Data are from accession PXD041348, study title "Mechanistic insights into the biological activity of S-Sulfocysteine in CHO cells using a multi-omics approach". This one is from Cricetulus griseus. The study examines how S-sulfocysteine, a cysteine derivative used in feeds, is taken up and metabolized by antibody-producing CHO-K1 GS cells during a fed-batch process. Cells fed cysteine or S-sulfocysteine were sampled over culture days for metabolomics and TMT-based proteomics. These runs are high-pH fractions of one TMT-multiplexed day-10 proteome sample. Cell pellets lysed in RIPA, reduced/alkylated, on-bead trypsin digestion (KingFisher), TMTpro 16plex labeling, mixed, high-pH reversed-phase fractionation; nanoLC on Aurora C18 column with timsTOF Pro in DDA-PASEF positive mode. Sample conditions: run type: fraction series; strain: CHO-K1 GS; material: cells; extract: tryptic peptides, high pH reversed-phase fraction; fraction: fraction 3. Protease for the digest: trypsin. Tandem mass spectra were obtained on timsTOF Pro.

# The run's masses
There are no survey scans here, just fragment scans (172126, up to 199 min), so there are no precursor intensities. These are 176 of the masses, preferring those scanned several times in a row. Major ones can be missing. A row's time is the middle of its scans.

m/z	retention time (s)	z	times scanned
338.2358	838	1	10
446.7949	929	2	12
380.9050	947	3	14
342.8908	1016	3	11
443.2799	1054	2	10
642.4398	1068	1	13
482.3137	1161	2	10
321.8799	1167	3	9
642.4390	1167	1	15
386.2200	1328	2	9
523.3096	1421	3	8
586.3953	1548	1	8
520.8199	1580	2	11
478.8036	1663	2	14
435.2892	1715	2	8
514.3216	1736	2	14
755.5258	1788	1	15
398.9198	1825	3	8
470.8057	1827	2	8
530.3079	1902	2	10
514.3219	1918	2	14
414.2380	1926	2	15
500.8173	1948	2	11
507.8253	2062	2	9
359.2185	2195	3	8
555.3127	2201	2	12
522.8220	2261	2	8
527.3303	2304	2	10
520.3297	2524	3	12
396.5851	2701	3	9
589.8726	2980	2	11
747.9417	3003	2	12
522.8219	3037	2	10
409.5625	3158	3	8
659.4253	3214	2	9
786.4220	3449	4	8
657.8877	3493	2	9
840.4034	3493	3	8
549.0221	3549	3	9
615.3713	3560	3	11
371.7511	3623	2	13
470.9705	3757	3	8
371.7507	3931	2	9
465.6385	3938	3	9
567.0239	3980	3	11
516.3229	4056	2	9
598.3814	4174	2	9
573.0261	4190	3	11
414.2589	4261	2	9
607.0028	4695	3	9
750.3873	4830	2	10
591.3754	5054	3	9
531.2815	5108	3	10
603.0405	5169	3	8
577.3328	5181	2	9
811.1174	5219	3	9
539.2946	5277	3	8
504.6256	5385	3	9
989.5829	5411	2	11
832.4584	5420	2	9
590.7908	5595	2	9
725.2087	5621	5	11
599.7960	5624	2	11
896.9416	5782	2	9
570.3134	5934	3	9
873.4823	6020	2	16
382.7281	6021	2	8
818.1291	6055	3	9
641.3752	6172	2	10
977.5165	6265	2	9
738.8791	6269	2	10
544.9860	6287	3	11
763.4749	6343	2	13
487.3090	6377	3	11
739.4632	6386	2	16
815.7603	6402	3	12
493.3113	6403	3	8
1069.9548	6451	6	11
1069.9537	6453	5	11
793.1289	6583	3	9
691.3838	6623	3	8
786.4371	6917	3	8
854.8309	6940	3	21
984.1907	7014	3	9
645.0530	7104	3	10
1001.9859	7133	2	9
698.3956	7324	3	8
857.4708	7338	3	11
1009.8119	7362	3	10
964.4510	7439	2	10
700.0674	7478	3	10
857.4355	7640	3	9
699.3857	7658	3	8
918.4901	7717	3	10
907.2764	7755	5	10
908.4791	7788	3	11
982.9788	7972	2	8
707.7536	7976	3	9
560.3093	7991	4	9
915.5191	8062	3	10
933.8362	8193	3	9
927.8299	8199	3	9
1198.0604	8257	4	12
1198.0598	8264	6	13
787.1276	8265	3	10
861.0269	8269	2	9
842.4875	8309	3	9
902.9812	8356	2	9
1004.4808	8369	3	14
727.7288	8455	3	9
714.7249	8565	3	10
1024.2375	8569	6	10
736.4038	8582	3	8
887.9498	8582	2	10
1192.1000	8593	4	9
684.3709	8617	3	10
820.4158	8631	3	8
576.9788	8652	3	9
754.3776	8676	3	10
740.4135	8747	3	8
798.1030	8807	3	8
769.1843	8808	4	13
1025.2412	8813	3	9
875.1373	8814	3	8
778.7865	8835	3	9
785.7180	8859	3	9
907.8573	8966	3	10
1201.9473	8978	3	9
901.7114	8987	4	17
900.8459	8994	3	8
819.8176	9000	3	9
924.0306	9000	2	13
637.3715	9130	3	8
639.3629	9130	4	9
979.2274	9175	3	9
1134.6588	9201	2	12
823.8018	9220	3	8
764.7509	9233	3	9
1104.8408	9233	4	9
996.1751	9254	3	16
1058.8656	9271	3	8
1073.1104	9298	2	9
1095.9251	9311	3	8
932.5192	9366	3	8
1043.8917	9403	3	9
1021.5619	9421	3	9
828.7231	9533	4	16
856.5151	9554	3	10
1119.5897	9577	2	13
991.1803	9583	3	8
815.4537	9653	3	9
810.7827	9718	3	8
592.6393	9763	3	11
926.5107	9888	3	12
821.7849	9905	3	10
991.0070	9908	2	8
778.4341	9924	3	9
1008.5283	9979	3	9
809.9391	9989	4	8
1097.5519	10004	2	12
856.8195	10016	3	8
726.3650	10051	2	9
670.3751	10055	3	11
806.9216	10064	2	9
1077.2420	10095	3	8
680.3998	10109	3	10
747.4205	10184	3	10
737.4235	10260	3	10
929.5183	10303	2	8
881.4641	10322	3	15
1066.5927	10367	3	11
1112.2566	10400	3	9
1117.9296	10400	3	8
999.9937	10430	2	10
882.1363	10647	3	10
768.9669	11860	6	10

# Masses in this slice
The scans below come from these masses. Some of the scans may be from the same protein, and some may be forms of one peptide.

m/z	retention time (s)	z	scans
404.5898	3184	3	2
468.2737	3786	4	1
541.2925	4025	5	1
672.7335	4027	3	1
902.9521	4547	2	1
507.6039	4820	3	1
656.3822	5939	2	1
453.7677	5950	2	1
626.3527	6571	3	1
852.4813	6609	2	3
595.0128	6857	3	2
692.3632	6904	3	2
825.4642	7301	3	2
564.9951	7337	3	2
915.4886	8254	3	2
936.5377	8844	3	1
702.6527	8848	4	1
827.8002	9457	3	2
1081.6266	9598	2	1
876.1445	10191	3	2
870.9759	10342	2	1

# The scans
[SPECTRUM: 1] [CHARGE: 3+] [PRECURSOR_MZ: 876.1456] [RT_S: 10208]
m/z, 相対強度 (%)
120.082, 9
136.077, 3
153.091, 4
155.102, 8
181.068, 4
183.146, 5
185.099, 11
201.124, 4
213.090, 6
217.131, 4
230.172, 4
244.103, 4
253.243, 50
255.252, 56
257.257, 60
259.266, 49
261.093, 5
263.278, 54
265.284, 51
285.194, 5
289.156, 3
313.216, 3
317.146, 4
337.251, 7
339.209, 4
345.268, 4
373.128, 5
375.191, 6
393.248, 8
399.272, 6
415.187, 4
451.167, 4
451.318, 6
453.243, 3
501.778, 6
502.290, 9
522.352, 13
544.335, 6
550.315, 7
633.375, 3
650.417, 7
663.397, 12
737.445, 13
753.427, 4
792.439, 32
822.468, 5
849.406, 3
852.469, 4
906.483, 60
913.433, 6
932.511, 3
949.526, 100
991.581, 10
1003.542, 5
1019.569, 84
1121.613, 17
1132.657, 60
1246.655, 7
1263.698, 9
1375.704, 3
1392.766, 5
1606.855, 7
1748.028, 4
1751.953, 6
Candidates, best first:
- (tmtpro)-GTSLENLIMEITAPDSQAK(tmtpro), probability 99%
Protein: Actin cross-linking family 7 (Macf1, A0A9J7GP70)
Fragment annotation: 201.124 is int SL; 451.318 is y1; 501.778 is y7-H2O++; 522.352 is y2; 550.315 is b3; 650.417 is y3; 663.397 is b4; 737.445 is y4; 792.439 is b5; 852.469 is y5; 906.483 is b6; 932.511 is y6-NH3; 949.526 is y6; 1003.542 is y7-NH3; 1019.569 is b7; 1121.613 is y8; 1132.657 is b8; 1246.655 is b9-NH3; 1263.698 is b9; 1375.704 is b10-NH3; 1606.855 is b12

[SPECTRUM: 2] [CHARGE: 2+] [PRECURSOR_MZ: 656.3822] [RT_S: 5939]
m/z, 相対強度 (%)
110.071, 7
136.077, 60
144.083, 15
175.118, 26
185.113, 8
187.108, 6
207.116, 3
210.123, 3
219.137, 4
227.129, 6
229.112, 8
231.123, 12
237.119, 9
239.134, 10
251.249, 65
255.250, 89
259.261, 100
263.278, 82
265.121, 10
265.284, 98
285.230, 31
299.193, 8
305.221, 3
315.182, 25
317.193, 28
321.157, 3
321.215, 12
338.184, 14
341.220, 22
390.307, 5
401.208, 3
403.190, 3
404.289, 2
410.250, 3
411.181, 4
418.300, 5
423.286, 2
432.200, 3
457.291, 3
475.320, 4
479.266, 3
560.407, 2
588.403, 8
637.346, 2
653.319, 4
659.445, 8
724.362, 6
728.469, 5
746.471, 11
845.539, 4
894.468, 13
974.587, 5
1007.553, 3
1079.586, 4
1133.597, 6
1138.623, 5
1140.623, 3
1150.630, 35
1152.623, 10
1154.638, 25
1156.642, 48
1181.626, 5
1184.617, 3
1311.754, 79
Candidates, best first:
- (tmtpro)-LGLASVEYR, probability 99%
Protein: MAC-inhibitory protein (Cd59, A0A9J7H2U5)
Fragment annotation: 136.077 is Y immonium; 175.118 is y1; 321.157 is y2-NH3; 338.184 is y2; 390.307 is a1; 418.300 is b1; 475.320 is b2; 560.407 is a3; 588.403 is b3; 653.319 is y5; 659.445 is b4; 724.362 is y6; 728.469 is b5-H2O; 746.471 is b5; 845.539 is b6; 894.468 is y8; 974.587 is b7; 1311.754 is parent

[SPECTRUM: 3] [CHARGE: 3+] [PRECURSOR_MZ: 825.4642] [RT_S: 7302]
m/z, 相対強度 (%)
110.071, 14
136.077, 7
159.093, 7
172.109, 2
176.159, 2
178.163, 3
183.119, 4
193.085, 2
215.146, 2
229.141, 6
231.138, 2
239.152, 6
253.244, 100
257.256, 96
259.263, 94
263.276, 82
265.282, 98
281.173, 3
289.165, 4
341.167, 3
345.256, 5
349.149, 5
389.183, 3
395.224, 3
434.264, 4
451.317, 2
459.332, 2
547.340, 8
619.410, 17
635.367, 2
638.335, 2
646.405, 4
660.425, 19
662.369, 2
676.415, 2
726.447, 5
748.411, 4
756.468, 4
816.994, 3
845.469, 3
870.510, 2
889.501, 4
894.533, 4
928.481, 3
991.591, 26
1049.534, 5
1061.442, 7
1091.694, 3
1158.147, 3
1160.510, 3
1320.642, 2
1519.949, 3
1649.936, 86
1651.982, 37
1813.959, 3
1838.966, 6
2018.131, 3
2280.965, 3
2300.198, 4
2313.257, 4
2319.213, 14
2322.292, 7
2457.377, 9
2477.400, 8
Candidates, best first:
- (tmtpro)-SLQDTAELLSLENHPAK(tmtpro), probability 90%
Protein: Actin cross-linking family 7 (Macf1, A0A9J7GP70)
Fragment annotation: 110.071 is H immonium; 451.317 is y1; 619.410 is y3; 748.411 is b4; 756.468 is y4; 870.510 is y5; 928.481 is b14++; 1049.534 is b7

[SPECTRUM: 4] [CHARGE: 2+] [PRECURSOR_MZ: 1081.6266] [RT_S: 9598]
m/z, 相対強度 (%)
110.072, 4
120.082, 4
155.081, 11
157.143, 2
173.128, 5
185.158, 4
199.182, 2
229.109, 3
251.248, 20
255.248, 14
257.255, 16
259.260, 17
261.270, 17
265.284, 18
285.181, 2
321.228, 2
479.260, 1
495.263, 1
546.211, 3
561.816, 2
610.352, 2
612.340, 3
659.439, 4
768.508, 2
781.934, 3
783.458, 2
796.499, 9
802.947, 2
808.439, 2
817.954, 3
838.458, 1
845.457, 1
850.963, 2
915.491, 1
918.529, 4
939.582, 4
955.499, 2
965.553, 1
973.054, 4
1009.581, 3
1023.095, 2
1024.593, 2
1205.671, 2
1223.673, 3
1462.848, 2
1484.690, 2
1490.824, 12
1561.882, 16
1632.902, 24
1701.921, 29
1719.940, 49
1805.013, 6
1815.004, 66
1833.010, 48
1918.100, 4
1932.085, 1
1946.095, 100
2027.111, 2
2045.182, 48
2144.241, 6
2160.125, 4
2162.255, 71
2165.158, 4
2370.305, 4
Candidates, best first: no confident match

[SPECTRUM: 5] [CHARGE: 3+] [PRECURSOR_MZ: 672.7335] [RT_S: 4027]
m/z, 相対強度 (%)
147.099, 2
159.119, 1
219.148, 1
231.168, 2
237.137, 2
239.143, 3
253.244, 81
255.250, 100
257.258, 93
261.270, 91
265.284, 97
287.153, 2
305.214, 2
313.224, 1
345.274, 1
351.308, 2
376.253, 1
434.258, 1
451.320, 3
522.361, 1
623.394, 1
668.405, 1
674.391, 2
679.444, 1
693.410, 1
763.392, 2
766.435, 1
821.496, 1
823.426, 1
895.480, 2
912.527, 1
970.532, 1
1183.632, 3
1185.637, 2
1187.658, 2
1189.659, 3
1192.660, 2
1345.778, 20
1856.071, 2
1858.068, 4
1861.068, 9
Candidates, best first:
- (tmtpro)-SQGADK(tmtpro)DLAAK(tmtpro), probability 60%
Protein: Actin cross-linking family 7 (Macf1, A0A9J7GP70), if the peptide is right
Fragment annotation: 305.214 is tag ion; 451.320 is y1; 522.361 is y2; 763.392 is b5; 821.496 is y5

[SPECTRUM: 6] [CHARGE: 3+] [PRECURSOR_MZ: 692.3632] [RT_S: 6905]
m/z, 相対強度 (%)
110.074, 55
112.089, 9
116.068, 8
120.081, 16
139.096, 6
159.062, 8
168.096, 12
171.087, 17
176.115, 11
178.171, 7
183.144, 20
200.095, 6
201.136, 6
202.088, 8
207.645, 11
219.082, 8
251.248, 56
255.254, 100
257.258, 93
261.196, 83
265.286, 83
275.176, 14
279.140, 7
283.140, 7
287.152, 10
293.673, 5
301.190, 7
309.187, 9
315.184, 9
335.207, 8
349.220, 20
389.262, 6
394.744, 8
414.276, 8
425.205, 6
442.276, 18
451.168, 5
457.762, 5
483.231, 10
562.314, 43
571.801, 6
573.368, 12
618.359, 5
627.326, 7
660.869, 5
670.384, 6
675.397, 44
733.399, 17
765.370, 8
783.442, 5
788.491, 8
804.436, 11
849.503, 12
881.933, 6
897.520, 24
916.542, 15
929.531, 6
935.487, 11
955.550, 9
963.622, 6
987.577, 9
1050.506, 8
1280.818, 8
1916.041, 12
Candidates, best first:
- (tmtpro)-HNLIDQDMAC(cam)AILTR, probability 99%
Protein: Actin cross-linking family 7 (Macf1, A0A9J7GP70)
Fragment annotation: 110.074 is H immonium; 335.207 is b3++; 414.276 is a1; 442.276 is b1; 573.368 is y5; 627.326 is b8-H2O++; 733.399 is y6; 804.436 is y7; 897.520 is b5; 935.487 is y8; 1050.506 is y9

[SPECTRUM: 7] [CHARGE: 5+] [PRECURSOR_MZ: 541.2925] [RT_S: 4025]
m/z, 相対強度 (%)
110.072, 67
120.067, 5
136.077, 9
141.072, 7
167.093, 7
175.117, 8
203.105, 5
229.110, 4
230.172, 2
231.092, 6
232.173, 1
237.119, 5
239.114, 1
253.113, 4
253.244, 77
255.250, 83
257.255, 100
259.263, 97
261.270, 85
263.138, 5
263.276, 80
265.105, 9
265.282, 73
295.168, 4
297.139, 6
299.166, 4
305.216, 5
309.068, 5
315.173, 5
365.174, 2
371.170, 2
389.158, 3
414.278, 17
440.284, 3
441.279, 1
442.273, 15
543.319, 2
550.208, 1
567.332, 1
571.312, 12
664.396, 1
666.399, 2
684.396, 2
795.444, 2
Candidates, best first: no confident match

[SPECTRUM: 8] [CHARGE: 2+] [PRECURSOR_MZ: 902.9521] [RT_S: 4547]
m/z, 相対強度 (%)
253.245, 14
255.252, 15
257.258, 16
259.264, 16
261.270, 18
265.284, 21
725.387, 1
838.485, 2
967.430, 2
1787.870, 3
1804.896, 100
Candidates, best first:
- (tmtpro)-C(cam)C(cam)QVDLC(cam)NK(tmtpro), probability 90%
Protein: MAC-inhibitory protein (Cd59, A0A9J7H2U5)
Fragment annotation: 725.387 is y3; 838.485 is y4; 967.430 is b5; 1804.896 is parent

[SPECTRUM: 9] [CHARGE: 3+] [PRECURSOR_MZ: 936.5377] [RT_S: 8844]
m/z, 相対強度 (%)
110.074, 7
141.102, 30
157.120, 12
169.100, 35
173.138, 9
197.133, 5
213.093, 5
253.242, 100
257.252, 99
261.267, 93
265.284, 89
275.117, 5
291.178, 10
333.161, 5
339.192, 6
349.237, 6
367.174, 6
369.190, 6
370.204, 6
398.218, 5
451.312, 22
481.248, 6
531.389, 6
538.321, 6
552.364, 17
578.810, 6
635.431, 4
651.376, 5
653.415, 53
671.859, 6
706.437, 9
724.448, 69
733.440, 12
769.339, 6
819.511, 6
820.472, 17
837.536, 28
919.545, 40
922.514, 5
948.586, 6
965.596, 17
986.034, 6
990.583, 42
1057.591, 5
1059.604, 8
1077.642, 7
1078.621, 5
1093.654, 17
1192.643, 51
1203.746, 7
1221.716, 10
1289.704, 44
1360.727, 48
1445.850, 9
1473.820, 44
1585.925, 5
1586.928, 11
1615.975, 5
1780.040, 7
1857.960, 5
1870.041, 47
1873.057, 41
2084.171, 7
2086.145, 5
Candidates, best first:
- (tmtpro)-LLSDSVASDPAILQQQLATTK(tmtpro), probability 99%
Protein: Actin cross-linking family 7 (Macf1, A0A9J7GP70)
Fragment annotation: 451.312 is y1; 531.389 is b2; 538.321 is y7-H2O++; 552.364 is y2; 653.415 is y3; 706.437 is y4-H2O; 724.448 is y4; 733.440 is b4; 819.511 is y5-H2O; 820.472 is b5; 837.536 is y5; 919.545 is b6; 948.586 is y6-NH3; 965.596 is y6; 990.583 is b7; 1059.604 is b8-H2O; 1093.654 is y7; 1192.643 is b9; 1221.716 is y8; 1289.704 is b10; 1360.727 is b11; 1473.820 is b12; 1615.975 is y12; 2084.171 is b17

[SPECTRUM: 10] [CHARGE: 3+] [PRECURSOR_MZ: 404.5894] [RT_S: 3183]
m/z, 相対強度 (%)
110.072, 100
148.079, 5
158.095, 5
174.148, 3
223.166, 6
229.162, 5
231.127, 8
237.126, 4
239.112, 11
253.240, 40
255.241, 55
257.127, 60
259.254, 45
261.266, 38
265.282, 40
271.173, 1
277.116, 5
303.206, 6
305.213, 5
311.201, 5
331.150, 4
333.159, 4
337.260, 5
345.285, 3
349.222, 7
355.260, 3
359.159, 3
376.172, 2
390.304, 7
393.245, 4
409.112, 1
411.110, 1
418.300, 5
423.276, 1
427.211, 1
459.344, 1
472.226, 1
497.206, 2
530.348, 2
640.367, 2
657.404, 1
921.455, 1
Candidates, best first:
- (tmtpro)-IHQQIIR, probability 85%
Protein: Actin cross-linking family 7 (Macf1, A0A9J7GP70)
Fragment annotation: 110.072 is H immonium; 158.095 is y1-NH3; 271.173 is y2-NH3; 305.213 is tag ion; 390.304 is a1; 418.300 is b1; 640.367 is y5-NH3; 657.404 is y5

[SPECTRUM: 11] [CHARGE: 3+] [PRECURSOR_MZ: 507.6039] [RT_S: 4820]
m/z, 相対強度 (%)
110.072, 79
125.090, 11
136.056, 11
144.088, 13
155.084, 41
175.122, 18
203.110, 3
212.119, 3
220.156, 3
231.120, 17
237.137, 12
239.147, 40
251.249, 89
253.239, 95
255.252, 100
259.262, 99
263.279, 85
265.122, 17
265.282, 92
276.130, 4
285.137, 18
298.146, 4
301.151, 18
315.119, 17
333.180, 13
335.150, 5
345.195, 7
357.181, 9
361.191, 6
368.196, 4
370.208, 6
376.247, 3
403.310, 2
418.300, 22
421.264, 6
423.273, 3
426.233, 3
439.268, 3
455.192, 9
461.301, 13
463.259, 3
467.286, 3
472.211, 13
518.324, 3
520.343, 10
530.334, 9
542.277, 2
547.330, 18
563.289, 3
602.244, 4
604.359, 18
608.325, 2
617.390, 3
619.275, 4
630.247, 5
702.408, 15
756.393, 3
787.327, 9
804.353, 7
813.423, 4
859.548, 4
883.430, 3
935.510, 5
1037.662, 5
Candidates, best first:
- (tmtpro)-LEGIGQFHC(cam)R, probability 99%
Protein: Actin cross-linking family 7 (Macf1, A0A9J7GP70)
Fragment annotation: 110.072 is H immonium; 175.122 is y1; 335.150 is y2; 418.300 is b1; 472.211 is y3; 602.244 is y4-NH3; 604.359 is b3; 619.275 is y4; 787.327 is y6-NH3; 804.353 is y6

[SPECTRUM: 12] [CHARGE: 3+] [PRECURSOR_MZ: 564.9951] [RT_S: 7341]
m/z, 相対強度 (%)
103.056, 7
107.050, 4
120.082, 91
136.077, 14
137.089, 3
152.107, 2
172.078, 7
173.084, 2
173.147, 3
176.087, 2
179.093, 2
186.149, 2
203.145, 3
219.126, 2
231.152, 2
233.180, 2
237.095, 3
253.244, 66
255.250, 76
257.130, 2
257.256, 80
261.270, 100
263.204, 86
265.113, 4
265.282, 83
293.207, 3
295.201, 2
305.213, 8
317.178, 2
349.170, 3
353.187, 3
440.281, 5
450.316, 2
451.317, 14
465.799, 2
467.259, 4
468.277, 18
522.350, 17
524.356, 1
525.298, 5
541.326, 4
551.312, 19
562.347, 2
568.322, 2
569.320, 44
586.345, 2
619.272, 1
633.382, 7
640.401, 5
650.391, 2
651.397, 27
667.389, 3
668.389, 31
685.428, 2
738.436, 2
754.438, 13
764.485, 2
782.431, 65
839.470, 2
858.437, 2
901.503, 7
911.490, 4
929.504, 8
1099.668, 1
Candidates, best first:
- (tmtpro)-YTVNFLEAK(tmtpro), probability 99%
Protein: Histone-arginine methyltransferase CARM1 (Carm1, A0A8C2MYC8)
Fragment annotation: 120.082 is F immonium; 136.077 is Y immonium; 305.213 is tag ion; 440.281 is a1; 451.317 is y1; 468.277 is b1; 522.350 is y2; 541.326 is a2; 551.312 is b2-H2O; 569.320 is b2; 633.382 is y3-H2O; 640.401 is a3; 650.391 is b3-H2O; 651.397 is y3; 668.389 is b3; 754.438 is a4; 764.485 is y4; 782.431 is b4; 901.503 is a5; 911.490 is b5-H2O; 929.504 is b5

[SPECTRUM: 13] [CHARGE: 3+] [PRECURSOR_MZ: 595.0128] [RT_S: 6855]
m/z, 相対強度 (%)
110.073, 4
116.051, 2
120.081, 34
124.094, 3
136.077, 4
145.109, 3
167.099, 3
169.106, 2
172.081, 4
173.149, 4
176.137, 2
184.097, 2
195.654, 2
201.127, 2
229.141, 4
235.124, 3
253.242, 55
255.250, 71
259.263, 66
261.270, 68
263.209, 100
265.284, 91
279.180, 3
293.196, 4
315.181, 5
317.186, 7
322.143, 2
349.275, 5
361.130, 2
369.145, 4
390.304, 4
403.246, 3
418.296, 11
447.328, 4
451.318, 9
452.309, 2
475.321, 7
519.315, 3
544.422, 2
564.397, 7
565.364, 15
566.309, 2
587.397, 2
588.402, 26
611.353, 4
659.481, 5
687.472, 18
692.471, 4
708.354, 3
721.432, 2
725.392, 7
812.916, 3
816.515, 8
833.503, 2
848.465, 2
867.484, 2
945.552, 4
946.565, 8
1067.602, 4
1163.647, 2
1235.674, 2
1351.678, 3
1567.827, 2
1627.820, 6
Candidates, best first:
- (tmtpro)-GILVEEINC(cam)K(tmtpro), probability 85%
Protein: Actin cross-linking family 7 (Macf1, A0A9J7GP70)
Fragment annotation: 447.328 is a2; 451.318 is y1; 475.321 is b2; 588.402 is b3; 611.353 is y2; 659.481 is a4; 687.472 is b4; 708.354 is y3-NH3; 725.392 is y3; 816.515 is b5; 945.552 is b6

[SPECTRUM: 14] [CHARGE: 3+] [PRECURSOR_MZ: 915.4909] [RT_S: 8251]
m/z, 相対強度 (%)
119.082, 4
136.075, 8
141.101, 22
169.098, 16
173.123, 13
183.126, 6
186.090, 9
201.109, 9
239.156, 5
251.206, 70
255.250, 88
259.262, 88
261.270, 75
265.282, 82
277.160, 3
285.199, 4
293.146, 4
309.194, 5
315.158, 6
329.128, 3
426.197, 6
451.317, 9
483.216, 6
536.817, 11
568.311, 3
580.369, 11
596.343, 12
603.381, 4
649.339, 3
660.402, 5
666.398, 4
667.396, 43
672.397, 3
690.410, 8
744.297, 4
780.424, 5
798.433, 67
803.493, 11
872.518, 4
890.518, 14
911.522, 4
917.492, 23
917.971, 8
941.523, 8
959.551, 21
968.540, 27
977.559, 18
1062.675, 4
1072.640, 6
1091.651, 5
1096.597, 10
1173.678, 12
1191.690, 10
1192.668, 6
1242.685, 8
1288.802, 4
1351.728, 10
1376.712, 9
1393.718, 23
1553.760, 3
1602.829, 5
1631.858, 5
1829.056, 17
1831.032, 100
Candidates, best first:
- (tmtpro)-IGQSLSSLTC(cam)PAEQGIMSEK(tmtpro), probability 99%
Protein: Actin cross-linking family 7 (Macf1, A0A9J7GP70)
Fragment annotation: 329.128 is int C(cam)PA; 426.197 is int PAEQ; 451.317 is y1; 483.216 is int PAEQG; 580.369 is y2; 603.381 is b3; 667.396 is y3; 672.397 is b4-H2O; 690.410 is b4; 780.424 is y4-H2O; 798.433 is y4; 803.493 is b5; 872.518 is b6-H2O; 890.518 is b6; 911.522 is y5; 959.551 is b7-H2O; 968.540 is y6; 977.559 is b7; 1072.640 is b8-H2O; 1096.597 is y7; 1173.678 is b9-H2O; 1191.690 is b9; 1351.728 is b10; 1376.712 is y10-NH3; 1393.718 is y10; 1553.760 is y11

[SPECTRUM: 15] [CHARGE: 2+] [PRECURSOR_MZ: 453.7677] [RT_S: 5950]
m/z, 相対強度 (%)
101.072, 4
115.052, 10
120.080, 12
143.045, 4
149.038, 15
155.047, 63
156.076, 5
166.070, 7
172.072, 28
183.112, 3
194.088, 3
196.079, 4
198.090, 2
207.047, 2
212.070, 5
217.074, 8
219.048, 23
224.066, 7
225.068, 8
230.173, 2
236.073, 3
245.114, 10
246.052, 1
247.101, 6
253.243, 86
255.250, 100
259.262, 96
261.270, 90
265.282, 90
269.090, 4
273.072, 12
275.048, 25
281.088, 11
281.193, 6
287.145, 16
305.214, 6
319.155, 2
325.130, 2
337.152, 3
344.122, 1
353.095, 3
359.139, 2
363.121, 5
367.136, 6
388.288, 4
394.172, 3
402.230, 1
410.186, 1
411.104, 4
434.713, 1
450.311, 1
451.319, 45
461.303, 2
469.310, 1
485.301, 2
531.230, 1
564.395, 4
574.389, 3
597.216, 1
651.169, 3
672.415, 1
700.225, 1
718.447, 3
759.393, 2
Candidates, best first: no peptide assigned

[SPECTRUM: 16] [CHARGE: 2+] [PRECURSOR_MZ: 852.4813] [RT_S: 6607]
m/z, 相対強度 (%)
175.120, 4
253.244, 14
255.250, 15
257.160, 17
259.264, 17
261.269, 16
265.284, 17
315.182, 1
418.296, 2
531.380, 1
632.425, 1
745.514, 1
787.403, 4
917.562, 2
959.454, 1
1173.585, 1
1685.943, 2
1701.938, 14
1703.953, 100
Candidates, best first:
- (tmtpro)-LLTIGDANGEIQR, probability 90%
Protein: Histone-arginine methyltransferase CARM1 (Carm1, A0A8C2MYC8)
Fragment annotation: 175.120 is y1; 418.296 is b1; 531.380 is b2; 632.425 is b3; 745.514 is b4; 787.403 is y7; 917.562 is b6; 959.454 is y9; 1173.585 is y11; 1703.953 is parent

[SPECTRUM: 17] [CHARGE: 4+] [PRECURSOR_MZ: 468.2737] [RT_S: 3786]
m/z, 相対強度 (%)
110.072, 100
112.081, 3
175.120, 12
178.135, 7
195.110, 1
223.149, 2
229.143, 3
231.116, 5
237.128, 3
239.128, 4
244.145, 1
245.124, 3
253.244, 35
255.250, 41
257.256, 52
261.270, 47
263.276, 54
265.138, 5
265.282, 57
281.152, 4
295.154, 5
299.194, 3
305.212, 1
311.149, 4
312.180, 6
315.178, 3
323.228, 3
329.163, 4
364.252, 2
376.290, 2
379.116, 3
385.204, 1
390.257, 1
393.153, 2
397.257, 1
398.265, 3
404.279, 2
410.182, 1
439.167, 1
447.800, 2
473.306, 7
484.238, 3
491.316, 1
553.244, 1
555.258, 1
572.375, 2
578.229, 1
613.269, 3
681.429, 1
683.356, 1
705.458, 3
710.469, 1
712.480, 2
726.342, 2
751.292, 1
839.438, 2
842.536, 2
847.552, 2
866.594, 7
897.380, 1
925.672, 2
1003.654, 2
Candidates, best first: no peptide assigned

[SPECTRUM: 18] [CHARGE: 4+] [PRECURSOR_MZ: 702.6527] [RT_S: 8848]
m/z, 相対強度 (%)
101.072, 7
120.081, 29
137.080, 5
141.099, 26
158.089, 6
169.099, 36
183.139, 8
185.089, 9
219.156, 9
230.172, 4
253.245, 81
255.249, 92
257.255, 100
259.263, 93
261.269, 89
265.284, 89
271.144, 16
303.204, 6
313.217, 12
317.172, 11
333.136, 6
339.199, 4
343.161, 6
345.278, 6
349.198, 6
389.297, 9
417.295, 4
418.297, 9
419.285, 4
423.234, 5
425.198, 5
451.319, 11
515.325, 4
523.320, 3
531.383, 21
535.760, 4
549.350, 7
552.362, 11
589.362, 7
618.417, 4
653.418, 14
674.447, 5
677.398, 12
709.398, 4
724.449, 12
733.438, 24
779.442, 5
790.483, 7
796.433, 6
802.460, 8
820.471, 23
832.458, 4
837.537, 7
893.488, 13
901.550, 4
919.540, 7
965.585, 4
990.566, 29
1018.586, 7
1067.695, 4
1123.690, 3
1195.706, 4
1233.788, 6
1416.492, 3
Same neutral mass as scan 9, at another charge and at about the same time. The peaks in common include scan 9's b6, b7, y1, y2, y3, y4, y5 and y6.
Candidates, best first:
- (tmtpro)-LLSDSVASDPAILQQQLATTK(tmtpro), probability 99%
Protein: Actin cross-linking family 7 (Macf1, A0A9J7GP70)
Fragment annotation: 101.072 is Q immonium; 418.297 is b1; 451.319 is y1; 531.383 is b2; 552.362 is y2; 618.417 is b3; 653.418 is y3; 724.449 is y4; 733.438 is b4; 802.460 is b5-H2O; 820.471 is b5; 837.537 is y5; 919.540 is b6; 965.585 is y6; 990.566 is b7

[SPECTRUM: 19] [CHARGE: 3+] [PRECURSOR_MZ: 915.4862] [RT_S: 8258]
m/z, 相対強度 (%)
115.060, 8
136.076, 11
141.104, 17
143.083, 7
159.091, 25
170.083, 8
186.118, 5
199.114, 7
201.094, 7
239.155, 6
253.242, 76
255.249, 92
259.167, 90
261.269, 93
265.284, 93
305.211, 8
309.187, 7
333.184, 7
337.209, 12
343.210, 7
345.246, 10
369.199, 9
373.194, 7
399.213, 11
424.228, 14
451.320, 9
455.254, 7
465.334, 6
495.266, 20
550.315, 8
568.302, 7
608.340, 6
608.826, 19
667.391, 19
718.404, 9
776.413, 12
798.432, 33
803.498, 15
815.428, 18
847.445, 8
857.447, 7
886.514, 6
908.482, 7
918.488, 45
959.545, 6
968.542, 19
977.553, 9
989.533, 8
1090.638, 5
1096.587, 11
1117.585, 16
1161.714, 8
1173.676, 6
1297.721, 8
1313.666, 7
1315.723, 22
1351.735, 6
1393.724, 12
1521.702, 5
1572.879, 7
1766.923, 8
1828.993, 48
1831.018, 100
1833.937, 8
Same precursor as scan 14 and at about the same time. The peaks in common include scan 14's b7, b10, y1, y3, y4, y6, y7 and y10.
Candidates, best first:
- (tmtpro)-IGQSLSSLTC(cam)PAEQGIMSEK(tmtpro), probability 90%
Protein: Actin cross-linking family 7 (Macf1, A0A9J7GP70)
Fragment annotation: 305.211 is tag ion; 451.320 is y1; 667.391 is y3; 798.432 is y4; 803.498 is b5; 959.545 is b7-H2O; 968.542 is y6; 977.553 is b7; 1090.638 is b8; 1096.587 is y7; 1173.676 is b9-H2O; 1351.735 is b10; 1393.724 is y10; 1833.937 is b15

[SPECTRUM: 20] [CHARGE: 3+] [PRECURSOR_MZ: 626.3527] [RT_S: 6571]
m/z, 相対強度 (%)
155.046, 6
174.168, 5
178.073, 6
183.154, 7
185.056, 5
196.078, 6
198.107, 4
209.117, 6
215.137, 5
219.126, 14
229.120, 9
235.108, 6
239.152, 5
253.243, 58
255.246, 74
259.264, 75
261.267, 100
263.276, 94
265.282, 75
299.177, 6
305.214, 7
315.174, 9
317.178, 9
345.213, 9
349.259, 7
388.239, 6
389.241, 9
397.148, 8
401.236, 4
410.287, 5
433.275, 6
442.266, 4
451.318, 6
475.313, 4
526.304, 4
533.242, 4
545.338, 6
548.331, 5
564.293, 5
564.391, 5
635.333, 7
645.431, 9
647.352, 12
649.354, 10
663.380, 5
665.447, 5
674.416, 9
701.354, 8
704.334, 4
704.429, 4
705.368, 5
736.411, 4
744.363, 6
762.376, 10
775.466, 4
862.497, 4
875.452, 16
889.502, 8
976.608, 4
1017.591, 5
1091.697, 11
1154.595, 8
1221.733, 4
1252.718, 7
Candidates, best first:
- (tmtpro)-QLQTGGIIDTVTGNR, probability 90%
Protein: Actin cross-linking family 7 (Macf1, A0A9J7GP70)
Fragment annotation: 305.214 is tag ion; 315.174 is y6-H2O++; 433.275 is b1; 647.352 is y6; 674.416 is b3; 744.363 is y7-H2O; 762.376 is y7; 775.466 is b4; 875.452 is y8; 889.502 is b6

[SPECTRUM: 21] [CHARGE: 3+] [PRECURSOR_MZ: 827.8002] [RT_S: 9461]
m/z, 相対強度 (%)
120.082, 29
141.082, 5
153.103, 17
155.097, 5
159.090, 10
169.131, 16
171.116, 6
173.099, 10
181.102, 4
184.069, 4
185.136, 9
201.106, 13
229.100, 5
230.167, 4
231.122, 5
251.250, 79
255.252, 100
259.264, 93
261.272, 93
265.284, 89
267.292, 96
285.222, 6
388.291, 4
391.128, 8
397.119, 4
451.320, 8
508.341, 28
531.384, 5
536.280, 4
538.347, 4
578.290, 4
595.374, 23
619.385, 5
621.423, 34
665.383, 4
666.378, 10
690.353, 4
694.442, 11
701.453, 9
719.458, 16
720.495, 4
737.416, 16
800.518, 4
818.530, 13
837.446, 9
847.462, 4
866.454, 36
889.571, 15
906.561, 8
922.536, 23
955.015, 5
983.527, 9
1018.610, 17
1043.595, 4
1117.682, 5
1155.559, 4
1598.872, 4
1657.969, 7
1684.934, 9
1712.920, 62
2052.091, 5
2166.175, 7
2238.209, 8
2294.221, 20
Candidates, best first:
- (tmtpro)-LITSVAEVVNNDPMVGSK(tmtpro), probability 90%
Protein: Alpha-1,4 glucan phosphorylase (A0A8C2MN80)
Fragment annotation: 451.320 is y1; 531.384 is b2; 538.347 is y2; 595.374 is y3; 694.442 is y4; 701.453 is b4-H2O; 719.458 is b4; 800.518 is b5-H2O; 818.530 is b5; 889.571 is b6; 922.536 is y6; 1018.610 is b7; 1117.682 is b8

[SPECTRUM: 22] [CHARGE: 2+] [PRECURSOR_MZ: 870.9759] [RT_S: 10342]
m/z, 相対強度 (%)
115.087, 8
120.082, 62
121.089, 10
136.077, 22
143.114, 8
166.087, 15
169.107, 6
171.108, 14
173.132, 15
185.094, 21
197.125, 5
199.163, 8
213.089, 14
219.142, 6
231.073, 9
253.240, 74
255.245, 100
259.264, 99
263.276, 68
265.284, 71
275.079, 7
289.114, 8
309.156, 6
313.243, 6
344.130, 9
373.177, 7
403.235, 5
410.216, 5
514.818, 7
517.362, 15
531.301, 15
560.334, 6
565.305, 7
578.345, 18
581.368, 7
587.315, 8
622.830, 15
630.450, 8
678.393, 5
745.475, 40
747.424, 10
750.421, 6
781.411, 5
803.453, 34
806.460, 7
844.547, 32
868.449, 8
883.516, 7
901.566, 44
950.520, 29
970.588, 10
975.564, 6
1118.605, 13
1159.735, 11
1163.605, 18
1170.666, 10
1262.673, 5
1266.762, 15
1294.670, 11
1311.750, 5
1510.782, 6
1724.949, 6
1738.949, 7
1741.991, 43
Candidates, best first:
- (tmtpro)-IVLDVGC(cam)GSGILSF, probability 99%
Protein: Histone-arginine methyltransferase CARM1 (Carm1, A0A8C2MYC8)
Fragment annotation: 120.082 is F immonium; 166.087 is y1; 517.362 is b2; 630.450 is b3; 745.475 is b4; 844.547 is b5; 901.566 is b6; 1118.605 is b8; 1262.673 is b10

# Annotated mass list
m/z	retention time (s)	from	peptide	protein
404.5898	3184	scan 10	(tmtpro)-IHQQIIR	Macf1
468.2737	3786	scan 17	not assigned	-
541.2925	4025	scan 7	not assigned	-
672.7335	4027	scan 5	(tmtpro)-SQGADK(tmtpro)DLAAK(tmtpro) (uncertain)	Macf1, if the peptide is right
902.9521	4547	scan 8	(tmtpro)-C(cam)C(cam)QVDLC(cam)NK(tmtpro)	Cd59
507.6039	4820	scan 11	(tmtpro)-LEGIGQFHC(cam)R	Macf1
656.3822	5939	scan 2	(tmtpro)-LGLASVEYR	Cd59
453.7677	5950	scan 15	not assigned	-
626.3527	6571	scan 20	(tmtpro)-QLQTGGIIDTVTGNR	Macf1
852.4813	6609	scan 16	(tmtpro)-LLTIGDANGEIQR	Carm1
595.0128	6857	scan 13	(tmtpro)-GILVEEINC(cam)K(tmtpro)	Macf1
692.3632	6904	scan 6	(tmtpro)-HNLIDQDMAC(cam)AILTR	Macf1
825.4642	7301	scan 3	(tmtpro)-SLQDTAELLSLENHPAK(tmtpro)	Macf1
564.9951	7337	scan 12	(tmtpro)-YTVNFLEAK(tmtpro)	Carm1
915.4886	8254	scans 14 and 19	(tmtpro)-IGQSLSSLTC(cam)PAEQGIMSEK(tmtpro)	Macf1
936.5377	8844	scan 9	(tmtpro)-LLSDSVASDPAILQQQLATTK(tmtpro)	Macf1
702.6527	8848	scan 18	(tmtpro)-LLSDSVASDPAILQQQLATTK(tmtpro)	Macf1
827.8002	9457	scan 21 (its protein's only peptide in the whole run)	(tmtpro)-LITSVAEVVNNDPMVGSK(tmtpro)	Alpha-1,4 glucan phosphorylase (A0A8C2MN80) (rests on one peptide)
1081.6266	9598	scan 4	not assigned	-
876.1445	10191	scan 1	(tmtpro)-GTSLENLIMEITAPDSQAK(tmtpro)	Macf1
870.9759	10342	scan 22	(tmtpro)-IVLDVGC(cam)GSGILSF	Carm1

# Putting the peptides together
- Scans 1, 3, 6, 9, 10, 11, 13, 14, 18, 19 and 20: 9 peptides of Actin cross-linking family 7 (Macf1, A0A9J7GP70). These scans cover residues 738-754, 1797-1826, 3985-4005, 4340-4368, 5083-5092, 5449-5455 and 5476-5495 of its 7463 residues. Scan 5 may belong here too.
- Scans 2 and 8: 2 peptides of MAC-inhibitory protein (Cd59, A0A9J7H2U5). These scans cover residues 77-94 of its 134 residues.
- Scans 12, 16 and 22: 3 peptides of Histone-arginine methyltransferase CARM1 (Carm1, A0A8C2MYC8). These scans cover residues 38-50, 188-201 and 356-364 of its 651 residues.